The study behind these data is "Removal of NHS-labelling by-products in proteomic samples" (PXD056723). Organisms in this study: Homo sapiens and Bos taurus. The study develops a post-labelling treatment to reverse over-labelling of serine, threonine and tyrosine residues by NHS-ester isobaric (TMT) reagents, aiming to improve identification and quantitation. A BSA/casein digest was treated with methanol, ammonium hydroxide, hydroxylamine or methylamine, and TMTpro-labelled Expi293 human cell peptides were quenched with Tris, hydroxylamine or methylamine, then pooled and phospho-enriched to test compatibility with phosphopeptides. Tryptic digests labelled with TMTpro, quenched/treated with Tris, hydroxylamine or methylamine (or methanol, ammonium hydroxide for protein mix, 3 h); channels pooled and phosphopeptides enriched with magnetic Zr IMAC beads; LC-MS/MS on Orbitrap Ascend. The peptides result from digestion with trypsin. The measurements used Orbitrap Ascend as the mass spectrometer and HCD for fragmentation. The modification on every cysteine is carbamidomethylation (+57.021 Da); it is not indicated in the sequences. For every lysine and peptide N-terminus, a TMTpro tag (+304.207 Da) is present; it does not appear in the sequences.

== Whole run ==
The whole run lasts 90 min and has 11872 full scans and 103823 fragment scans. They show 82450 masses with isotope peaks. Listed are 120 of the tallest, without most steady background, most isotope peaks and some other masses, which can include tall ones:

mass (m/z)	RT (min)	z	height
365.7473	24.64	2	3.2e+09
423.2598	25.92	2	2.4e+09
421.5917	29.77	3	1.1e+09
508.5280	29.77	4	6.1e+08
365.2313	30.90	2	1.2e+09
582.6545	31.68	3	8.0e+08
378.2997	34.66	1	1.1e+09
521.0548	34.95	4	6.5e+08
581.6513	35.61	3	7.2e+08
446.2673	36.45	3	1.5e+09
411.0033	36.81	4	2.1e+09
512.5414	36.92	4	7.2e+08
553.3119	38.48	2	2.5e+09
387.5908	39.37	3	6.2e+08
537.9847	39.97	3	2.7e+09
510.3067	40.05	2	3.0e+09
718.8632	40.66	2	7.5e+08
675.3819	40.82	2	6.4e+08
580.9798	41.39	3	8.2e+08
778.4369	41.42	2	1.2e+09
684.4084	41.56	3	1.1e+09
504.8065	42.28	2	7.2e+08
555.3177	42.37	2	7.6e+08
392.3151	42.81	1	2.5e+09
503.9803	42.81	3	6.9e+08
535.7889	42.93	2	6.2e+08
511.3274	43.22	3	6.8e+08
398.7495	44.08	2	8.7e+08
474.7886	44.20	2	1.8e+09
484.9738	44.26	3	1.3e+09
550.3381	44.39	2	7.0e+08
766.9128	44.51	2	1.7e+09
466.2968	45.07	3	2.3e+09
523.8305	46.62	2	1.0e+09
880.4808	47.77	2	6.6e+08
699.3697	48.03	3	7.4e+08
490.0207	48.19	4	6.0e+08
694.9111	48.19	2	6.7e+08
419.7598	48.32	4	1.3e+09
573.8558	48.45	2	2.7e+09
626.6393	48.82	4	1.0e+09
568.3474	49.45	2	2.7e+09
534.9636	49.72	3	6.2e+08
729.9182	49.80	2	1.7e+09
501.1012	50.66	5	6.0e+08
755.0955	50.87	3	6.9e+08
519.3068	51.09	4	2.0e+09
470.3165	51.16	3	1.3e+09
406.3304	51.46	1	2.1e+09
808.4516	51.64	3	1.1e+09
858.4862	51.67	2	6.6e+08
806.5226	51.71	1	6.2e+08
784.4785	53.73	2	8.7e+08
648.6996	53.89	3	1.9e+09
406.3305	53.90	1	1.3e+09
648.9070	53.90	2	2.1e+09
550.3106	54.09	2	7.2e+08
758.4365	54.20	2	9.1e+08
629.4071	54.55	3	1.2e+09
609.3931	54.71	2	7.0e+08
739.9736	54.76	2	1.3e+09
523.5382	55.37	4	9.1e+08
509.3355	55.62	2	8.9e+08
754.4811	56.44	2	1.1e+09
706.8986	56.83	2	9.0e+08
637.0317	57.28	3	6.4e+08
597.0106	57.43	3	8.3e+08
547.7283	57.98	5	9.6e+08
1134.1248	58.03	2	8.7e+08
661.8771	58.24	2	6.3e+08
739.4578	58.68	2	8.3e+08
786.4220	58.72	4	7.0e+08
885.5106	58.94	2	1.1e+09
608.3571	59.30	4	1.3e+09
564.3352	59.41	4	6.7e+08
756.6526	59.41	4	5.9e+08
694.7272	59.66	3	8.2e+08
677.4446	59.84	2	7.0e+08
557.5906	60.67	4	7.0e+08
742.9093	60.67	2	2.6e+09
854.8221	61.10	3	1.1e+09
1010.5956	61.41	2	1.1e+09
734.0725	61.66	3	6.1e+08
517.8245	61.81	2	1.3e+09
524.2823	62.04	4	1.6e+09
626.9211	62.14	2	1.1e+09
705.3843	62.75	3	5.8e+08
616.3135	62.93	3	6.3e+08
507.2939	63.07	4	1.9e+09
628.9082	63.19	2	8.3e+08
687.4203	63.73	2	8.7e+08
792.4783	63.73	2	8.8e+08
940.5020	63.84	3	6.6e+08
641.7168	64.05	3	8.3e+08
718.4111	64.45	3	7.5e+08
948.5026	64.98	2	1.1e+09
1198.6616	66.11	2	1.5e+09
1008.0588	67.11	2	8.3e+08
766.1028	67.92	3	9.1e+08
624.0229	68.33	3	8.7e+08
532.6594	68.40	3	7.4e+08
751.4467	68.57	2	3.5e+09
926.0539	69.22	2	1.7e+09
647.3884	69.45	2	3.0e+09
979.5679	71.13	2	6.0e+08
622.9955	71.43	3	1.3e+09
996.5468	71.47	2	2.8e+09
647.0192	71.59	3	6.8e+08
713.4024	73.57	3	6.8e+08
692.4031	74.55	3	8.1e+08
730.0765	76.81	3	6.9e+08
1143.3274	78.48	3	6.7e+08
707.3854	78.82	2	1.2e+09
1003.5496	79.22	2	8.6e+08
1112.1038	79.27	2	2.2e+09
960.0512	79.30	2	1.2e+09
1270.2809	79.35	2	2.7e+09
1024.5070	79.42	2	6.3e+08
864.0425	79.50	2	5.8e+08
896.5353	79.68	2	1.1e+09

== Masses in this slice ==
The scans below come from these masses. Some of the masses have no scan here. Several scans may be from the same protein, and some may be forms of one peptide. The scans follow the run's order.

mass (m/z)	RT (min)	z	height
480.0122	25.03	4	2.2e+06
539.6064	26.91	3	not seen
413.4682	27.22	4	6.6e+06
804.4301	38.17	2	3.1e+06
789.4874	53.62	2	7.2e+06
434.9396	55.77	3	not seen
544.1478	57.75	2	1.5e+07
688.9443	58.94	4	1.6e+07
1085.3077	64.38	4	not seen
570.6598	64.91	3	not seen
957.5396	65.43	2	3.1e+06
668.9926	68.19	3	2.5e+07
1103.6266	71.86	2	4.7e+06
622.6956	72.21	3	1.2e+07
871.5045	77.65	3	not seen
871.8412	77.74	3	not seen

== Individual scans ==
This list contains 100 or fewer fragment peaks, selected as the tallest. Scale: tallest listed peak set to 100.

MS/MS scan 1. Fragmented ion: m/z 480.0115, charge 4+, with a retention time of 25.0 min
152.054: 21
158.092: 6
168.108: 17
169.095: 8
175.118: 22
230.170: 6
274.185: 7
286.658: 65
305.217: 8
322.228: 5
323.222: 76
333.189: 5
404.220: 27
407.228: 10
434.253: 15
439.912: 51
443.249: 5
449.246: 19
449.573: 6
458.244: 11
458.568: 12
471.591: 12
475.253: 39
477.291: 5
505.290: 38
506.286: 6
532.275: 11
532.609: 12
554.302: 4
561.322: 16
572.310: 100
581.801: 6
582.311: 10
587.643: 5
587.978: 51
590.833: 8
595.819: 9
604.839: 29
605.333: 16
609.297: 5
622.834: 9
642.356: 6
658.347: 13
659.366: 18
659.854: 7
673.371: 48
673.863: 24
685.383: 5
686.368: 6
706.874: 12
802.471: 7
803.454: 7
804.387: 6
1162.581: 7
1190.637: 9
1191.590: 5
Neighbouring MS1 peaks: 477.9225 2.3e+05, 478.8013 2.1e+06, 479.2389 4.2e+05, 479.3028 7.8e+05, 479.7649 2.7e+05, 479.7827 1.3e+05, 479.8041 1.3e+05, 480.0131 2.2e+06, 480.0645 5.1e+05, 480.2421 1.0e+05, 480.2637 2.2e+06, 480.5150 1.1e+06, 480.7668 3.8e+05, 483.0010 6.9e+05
Ions assigned: none
Plausible peptides: no confident match

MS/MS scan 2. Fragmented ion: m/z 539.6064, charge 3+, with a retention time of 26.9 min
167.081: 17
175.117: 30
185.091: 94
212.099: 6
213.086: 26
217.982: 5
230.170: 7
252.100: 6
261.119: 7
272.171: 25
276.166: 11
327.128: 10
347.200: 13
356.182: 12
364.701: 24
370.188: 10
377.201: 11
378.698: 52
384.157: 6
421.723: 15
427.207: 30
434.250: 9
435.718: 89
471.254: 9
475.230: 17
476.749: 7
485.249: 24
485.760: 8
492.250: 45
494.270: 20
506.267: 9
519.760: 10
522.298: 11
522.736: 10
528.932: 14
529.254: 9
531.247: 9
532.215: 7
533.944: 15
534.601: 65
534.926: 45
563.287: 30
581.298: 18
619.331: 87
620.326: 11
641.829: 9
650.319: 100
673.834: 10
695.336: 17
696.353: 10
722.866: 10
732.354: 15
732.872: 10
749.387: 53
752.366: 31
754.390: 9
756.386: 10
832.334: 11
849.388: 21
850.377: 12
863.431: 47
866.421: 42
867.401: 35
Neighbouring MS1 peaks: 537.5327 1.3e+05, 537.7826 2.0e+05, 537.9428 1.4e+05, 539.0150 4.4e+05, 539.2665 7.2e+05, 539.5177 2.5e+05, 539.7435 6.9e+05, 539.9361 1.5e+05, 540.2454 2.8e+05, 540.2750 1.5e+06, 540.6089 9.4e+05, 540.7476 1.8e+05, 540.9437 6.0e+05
Ions assigned: none
Plausible peptides: unidentified

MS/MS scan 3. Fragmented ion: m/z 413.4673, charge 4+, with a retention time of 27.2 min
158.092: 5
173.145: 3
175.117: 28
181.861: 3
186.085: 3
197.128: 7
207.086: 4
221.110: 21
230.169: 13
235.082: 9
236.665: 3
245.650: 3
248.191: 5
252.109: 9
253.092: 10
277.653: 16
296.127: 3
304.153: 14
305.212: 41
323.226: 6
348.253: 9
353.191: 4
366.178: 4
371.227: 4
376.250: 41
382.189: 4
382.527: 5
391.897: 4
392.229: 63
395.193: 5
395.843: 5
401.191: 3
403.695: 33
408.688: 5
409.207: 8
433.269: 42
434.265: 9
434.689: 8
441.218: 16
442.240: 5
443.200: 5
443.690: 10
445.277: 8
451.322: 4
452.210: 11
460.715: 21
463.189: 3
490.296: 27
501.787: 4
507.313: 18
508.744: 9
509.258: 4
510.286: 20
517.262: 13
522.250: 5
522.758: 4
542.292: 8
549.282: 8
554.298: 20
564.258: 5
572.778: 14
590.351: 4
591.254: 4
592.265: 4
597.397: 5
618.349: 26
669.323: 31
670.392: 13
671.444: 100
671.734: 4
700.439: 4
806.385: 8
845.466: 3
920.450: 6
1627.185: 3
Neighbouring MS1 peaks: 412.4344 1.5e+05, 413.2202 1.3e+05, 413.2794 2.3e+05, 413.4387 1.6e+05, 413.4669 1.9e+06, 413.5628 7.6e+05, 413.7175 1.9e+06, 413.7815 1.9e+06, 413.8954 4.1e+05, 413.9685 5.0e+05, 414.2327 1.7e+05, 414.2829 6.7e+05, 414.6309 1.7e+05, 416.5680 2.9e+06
Ions assigned:
175.12  y1 +R
304.15  y2 +E
441.22  y3 +H
221.11  y3(2+)
554.30  y4 +L
277.65  y4(2+)
669.32  y5 +D
806.39  y6 +H
403.70  y6(2+)
460.72  y7(2+) +N
517.26  y8(2+) +I
376.25  b1 +A
433.27  b2 +G
490.30  b3 +G
618.35  b4 +Q
845.47  b6 +IN
549.28  b8(2+) +HD
158.09  y1-17
452.21  y7-17(2+)
508.74  y8-17(2+)
572.78  y9-17(2+)
348.25  a1
590.35  a4
409.21  prec-17(4+)
186.09  int. GQ
252.11  int. NH
253.09  int. HD
305.21  intact tag
Plausible peptides: {"AGGQINHDLHER": "99%"}
From: Midasin (MDN1, Q9NU22)

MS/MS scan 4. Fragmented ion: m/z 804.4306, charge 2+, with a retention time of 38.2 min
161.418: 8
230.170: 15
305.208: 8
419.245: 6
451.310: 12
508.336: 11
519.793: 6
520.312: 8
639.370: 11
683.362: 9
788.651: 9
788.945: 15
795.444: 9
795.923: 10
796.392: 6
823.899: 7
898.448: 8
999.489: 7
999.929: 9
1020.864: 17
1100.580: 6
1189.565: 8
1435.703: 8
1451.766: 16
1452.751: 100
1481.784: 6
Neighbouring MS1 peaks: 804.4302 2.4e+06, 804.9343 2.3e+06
Ions assigned:
451.31  y1 +K
508.34  y2 +G
639.37  y3 +M
683.36  b3 +NTY
898.45  b5 +QS
795.92  prec-17(2+)
Plausible peptides: {"NTYQSAMGK": "99%"}
From: DNA-directed RNA polymerase II subunit RPB2 (POLR2B, P30876)

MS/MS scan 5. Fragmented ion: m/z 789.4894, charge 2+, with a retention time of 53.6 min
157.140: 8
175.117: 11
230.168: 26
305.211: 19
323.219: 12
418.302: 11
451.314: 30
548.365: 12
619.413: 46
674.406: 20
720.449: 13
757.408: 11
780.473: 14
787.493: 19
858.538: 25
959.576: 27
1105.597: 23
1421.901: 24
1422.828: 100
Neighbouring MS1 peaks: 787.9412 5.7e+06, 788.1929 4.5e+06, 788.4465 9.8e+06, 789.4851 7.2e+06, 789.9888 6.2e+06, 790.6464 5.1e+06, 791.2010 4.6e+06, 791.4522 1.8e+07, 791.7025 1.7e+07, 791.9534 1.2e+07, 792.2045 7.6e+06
Ions assigned:
451.31  y1 +K
619.41  y3 +PA
720.45  y4 +T
418.30  b1 +L
674.41  b4 +NAA
787.49  b5 +L
858.54  b6 +A
959.58  b7 +T
780.47  prec-18(2+)
305.21  intact tag
Plausible peptides: {"LNAALATPAK": "99%"}
From: Midasin (MDN1, Q9NU22)

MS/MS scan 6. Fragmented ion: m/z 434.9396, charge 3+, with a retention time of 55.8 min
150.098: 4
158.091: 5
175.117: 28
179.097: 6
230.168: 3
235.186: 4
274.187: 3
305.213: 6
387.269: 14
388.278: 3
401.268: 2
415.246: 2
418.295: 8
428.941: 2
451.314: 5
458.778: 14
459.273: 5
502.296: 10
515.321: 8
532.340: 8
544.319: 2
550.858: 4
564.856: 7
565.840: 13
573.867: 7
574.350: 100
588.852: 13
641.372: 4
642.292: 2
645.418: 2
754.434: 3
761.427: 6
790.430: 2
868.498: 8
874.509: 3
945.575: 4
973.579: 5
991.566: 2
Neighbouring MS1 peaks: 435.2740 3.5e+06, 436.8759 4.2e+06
Ions assigned:
175.12  y1 +R
274.19  y2 +V
387.27  y3 +I
502.30  y4 +D
418.30  b1 +L
532.34  b2 +N
645.42  b3 +L
401.27  b4(2+) +R
458.78  b5(2+) +D
515.32  b6(2+) +I
564.86  b7(2+) +V
158.09  y1-17
641.37  y5-17
868.50  y7-17
428.94  prec-18(3+)
305.21  intact tag
Plausible peptides: {"LNLRDIVR": "99%"}
From: Midasin (MDN1, Q9NU22)

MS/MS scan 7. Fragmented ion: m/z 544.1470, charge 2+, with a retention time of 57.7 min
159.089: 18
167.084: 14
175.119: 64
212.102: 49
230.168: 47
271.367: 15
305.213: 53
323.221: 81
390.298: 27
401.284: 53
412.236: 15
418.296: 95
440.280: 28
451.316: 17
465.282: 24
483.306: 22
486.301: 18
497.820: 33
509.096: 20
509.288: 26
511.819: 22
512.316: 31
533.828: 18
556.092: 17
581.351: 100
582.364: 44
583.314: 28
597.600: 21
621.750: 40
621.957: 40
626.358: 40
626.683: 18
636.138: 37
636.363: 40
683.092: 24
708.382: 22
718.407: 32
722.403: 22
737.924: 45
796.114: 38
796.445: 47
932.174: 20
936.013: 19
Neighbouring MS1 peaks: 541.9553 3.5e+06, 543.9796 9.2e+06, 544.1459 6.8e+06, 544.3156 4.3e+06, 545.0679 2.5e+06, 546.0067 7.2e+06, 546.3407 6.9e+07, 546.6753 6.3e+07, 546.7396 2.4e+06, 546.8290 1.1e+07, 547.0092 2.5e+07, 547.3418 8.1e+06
Ions assigned: none
Plausible peptides: unassigned

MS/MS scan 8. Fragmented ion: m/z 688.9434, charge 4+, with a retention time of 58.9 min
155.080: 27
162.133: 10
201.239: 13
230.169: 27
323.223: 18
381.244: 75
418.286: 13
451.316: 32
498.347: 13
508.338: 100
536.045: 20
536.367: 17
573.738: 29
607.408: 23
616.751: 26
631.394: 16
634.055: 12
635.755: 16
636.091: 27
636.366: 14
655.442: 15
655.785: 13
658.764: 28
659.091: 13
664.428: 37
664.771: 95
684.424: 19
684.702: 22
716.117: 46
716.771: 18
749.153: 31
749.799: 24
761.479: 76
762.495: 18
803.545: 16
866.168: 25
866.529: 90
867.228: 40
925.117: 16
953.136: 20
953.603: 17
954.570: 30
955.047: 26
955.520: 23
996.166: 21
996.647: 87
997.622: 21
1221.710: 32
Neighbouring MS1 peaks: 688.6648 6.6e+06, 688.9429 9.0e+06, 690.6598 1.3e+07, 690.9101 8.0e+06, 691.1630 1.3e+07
Ions assigned:
451.32  y1 +K
508.34  y2 +G
607.41  y3 +V
664.43  y4 +G
761.48  y5 +P
381.24  y5(2+)
498.35  b5(3+)
536.05  b6(3+) +L
573.74  b7(3+) +L
616.75  b8(3+) +E
953.14  b9(2+) +G
635.76  b9(3+)
996.65  b10(2+) +S
664.77  b10(3+)
716.12  b12(3+) +PG
749.15  b13(3+) +V
155.08  int. PG
636.09  b9(3+) isotope
Plausible peptides: {"LKKPILLEGSPGVGK": "99%"}
From: Midasin (MDN1, Q9NU22)

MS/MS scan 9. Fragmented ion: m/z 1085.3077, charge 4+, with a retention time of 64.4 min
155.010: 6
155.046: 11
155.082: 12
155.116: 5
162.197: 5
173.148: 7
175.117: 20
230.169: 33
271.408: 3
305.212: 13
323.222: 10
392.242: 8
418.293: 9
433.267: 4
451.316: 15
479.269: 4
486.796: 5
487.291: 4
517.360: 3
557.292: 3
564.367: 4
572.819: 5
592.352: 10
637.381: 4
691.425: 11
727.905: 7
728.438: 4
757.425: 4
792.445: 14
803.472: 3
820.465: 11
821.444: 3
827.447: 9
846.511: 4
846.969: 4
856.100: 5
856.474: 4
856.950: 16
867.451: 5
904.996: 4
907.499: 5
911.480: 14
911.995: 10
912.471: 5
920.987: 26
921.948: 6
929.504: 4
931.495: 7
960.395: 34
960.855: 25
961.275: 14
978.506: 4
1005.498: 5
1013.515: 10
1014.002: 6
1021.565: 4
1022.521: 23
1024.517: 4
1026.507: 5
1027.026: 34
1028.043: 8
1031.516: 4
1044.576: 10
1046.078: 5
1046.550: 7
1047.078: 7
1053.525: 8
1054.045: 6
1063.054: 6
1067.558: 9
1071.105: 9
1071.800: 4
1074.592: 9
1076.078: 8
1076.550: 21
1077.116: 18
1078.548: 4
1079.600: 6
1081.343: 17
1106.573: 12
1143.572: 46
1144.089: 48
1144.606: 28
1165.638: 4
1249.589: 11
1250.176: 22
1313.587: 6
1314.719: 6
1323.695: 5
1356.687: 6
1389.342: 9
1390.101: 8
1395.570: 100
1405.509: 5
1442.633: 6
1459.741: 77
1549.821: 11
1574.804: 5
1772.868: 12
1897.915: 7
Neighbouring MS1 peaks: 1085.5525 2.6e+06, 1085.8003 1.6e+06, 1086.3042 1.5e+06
Ions assigned:
175.12  y1 +R
757.43  y6
931.50  y8 +SS
1044.58  y9 +L
1459.74  y14
1772.87  y17 +PTD
1013.52  y19(2+) +PR
1143.57  y21(2+) +FL
392.24  b1 +S
479.27  b2 +S
592.35  b3 +L
691.43  b4 +V
820.47  b5 +E
907.50  b6 +S
1022.52  b7 +D
727.91  b8(2+) +K
792.45  b9(2+) +E
856.95  b10(2+) +E
920.99  b11(2+) +Q
1027.03  b13(2+) +PD
827.45  y7-17
912.00  b11-18(2+)
912.47  b11-17(2+)
1323.70  b18-17(2+)
1574.80  b24-17(2+)
564.37  a3
305.21  intact tag
Plausible peptides: {"SSLVESDKEEQPDFLPRPTDGAASELSSIQNLNR": "99%"}
From: Midasin (MDN1, Q9NU22)

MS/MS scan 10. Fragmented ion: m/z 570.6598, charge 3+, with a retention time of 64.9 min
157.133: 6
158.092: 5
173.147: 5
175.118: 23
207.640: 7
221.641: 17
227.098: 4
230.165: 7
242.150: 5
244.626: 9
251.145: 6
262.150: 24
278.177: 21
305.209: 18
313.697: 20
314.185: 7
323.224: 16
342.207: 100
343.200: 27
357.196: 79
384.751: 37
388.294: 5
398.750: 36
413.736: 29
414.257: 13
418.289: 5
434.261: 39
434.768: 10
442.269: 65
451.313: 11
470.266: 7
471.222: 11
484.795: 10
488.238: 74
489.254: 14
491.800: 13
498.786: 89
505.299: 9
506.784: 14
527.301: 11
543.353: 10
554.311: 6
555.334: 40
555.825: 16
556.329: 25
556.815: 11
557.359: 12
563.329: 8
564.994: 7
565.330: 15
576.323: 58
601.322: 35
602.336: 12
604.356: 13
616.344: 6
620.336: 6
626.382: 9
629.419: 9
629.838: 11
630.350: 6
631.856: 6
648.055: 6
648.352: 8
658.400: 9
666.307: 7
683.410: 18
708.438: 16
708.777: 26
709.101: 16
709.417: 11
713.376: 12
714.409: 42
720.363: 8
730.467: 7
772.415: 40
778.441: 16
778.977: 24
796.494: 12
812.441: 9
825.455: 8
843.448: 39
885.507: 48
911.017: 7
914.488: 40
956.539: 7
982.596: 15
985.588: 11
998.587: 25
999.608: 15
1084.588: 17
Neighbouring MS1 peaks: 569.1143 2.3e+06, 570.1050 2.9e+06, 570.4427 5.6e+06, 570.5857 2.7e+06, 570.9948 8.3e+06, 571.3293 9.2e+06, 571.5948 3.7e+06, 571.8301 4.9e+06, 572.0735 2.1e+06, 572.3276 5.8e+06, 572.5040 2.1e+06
Ions assigned:
175.12  y1 +R
262.15  y2 +S
488.24  y4 +PE
244.63  y4(2+)
601.32  y5 +L
714.41  y6 +L
843.45  y7 +E
914.49  y8 +A
1084.59  y10 +GL
442.27  b1 +H
221.64  b1(2+)
278.18  b2(2+) +L
626.38  b3 +A
313.70  b3(2+)
683.41  b4 +G
342.21  b4(2+)
796.49  b5 +L
398.75  b5(2+)
434.26  b6(2+) +A
498.79  b7(2+) +E
555.33  b8(2+) +L
158.09  y1-17
471.22  y4-17
564.99  prec-17(3+)
227.10  int. PE
305.21  intact tag
Plausible peptides: {"HLAGLAELLPESR": "99%"}
From: Midasin (MDN1, Q9NU22)

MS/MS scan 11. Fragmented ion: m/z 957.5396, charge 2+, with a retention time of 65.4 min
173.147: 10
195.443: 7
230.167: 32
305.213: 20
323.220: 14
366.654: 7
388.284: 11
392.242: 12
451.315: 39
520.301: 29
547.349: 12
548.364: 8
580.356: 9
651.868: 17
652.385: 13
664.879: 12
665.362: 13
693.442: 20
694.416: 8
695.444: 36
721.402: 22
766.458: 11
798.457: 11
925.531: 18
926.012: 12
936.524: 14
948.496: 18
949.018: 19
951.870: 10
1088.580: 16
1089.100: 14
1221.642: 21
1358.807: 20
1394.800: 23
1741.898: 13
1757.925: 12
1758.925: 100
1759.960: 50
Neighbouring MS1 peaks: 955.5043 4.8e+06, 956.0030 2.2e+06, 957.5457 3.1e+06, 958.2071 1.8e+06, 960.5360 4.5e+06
Ions assigned:
451.32  y1 +K
580.36  y2 +E
693.44  y3 +L
936.52  y5 +QD
1394.80  y9
392.24  b1 +S
520.30  b2 +Q
1221.64  b8
1088.58  b7-18
949.02  prec-17(2+)
305.21  intact tag
Plausible peptides: {"SQPFTLQDLEK": "99%"}
From: Midasin (MDN1, Q9NU22)

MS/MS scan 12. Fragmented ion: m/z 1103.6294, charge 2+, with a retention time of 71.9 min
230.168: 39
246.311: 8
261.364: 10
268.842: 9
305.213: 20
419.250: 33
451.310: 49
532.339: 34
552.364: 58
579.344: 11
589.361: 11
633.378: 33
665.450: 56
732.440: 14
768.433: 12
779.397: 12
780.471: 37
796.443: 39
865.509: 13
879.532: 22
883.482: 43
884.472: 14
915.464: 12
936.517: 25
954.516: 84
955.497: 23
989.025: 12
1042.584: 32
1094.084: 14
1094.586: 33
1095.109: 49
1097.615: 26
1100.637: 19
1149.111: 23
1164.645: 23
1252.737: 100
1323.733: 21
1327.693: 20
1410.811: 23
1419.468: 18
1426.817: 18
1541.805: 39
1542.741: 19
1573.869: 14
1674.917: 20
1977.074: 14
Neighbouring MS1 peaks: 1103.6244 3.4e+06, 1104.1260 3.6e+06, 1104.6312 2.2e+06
Ions assigned:
451.31  y1 +K
552.36  y2 +T
665.45  y3 +I
780.47  y4 +D
879.53  y5 +V
1042.58  y6 +Y
1252.74  y8 +PL
1410.81  y10 +SA
1573.87  y11 +Y
1674.92  y12 +T
419.25  b1 +N
532.34  b2 +L
633.38  b3 +T
796.44  b4 +Y
883.48  b5 +S
954.52  b6 +A
1164.65  b8 +PL
1327.69  b9 +Y
1541.81  b11 +VD
936.52  b6-18
1095.11  prec-17(2+)
305.21  intact tag
Plausible peptides: {"NLTYSAPLYVDITK": "99%"}
From: DNA-directed RNA polymerase II subunit RPB2 (POLR2B, P30876)

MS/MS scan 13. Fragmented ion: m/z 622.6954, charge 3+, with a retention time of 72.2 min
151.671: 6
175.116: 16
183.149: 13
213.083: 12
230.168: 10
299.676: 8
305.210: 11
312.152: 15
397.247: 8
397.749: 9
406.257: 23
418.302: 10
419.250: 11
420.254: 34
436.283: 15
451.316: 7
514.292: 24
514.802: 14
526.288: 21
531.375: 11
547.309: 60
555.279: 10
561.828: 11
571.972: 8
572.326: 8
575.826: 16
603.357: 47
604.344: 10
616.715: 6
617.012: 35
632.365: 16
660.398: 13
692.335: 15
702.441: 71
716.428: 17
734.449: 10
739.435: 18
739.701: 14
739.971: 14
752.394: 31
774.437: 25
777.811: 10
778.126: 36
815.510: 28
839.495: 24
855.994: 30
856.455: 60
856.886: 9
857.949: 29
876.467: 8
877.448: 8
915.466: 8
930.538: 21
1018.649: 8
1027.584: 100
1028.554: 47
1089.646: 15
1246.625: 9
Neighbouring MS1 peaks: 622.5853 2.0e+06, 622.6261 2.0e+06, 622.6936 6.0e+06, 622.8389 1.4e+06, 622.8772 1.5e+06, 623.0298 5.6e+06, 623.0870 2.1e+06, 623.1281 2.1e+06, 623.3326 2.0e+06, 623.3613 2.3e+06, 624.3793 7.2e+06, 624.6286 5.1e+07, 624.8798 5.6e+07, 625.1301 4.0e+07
Ions assigned:
175.12  y1 +R
603.36  y5
716.43  y6 +L
815.51  y7 +V
930.54  y8 +D
1027.58  y9 +P
514.29  y9(2+)
418.30  b1 +L
531.38  b2 +I
702.44  b4 +GN
839.50  b5 +H
420.25  b5(2+)
526.29  b7(2+) +PD
575.83  b8(2+) +V
632.37  b9(2+) +L
617.01  prec-17(3+)
312.15  int. PDV
305.21  intact tag
Plausible peptides: {"LIGNHPDVLPFALR": "99%"}
From: Midasin (MDN1, Q9NU22)

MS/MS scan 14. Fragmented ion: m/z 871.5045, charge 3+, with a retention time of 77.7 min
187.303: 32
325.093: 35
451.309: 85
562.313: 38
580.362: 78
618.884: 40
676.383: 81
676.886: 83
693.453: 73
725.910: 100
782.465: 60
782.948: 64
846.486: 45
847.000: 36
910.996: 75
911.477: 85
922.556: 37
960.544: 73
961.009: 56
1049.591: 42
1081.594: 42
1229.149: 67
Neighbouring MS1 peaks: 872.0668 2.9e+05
Ions assigned:
451.31  y1 +K
580.36  y2 +E
693.45  y3 +L
1049.59  y6 +QEV
618.88  b5(2+)
676.38  b6(2+) +D
725.91  b7(2+) +V
782.47  b8(2+) +I
846.49  b9(2+) +Q
911.00  b10(2+) +E
960.54  b11(2+) +V
1081.59  b13(2+) +LE
676.89  b6(2+) isotope
Plausible peptides: {"KQEEIDVIQEVLEK": "99%"}
From: Midasin (MDN1, Q9NU22)

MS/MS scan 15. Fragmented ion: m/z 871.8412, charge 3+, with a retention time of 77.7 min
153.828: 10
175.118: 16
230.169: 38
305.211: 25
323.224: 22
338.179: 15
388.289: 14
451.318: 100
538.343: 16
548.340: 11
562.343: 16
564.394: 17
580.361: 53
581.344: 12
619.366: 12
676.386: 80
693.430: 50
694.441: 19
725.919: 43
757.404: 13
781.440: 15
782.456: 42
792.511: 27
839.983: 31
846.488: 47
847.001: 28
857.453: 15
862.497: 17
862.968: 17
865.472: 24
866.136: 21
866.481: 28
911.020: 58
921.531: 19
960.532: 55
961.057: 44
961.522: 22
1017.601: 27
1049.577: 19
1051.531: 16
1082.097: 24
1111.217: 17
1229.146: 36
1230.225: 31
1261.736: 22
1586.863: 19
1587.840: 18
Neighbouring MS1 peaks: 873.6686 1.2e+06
Ions assigned:
451.32  y1 +K
580.36  y2 +E
792.51  y4 +VL
562.34  b4(2+)
676.39  b6(2+) +ID
725.92  b7(2+) +V
782.46  b8(2+) +I
846.49  b9(2+) +Q
911.02  b10(2+) +E
960.53  b11(2+) +V
865.47  y12-18(2+)
305.21  intact tag
Plausible peptides: {"KQEEIDVIQEVLEK via the M+1 peak": "99%"}
From: Midasin (MDN1, Q9NU22)

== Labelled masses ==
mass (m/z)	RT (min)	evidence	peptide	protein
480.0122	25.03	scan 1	unassigned	-
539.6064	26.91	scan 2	unassigned	-
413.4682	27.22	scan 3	AGGQINHDLHER	MDN1
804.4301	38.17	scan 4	NTYQSAMGK	POLR2B
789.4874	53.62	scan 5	LNAALATPAK	MDN1
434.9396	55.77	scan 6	LNLRDIVR	MDN1
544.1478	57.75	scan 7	unassigned	-
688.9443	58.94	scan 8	LKKPILLEGSPGVGK	MDN1
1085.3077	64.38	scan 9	SSLVESDKEEQPDFLPRPTDGAASELSSIQNLNR	MDN1
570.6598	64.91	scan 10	HLAGLAELLPESR	MDN1
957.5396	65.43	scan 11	SQPFTLQDLEK	MDN1
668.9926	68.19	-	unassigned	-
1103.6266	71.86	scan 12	NLTYSAPLYVDITK	POLR2B
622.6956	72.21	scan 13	LIGNHPDVLPFALR	MDN1
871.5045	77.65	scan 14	KQEEIDVIQEVLEK	MDN1
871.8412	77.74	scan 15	KQEEIDVIQEVLEK via the M+1 peak	MDN1

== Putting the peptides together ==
- Scans 3, 5, 6, 8, 9, 10, 11, 13, 14 and 15: 9 peptides of Midasin (MDN1, Q9NU22). These scans cover residues 82-93, 101-114, 1064-1071, 1312-1325, 1745-1759, 2478-2488, 3142-3154, 3987-4020 and 4206-4215 of its 5596 residues.
- Scans 4 and 12: 2 peptides of DNA-directed RNA polymerase II subunit RPB2 (POLR2B, P30876). These scans cover residues 117-130 and 722-730 of its 1174 residues.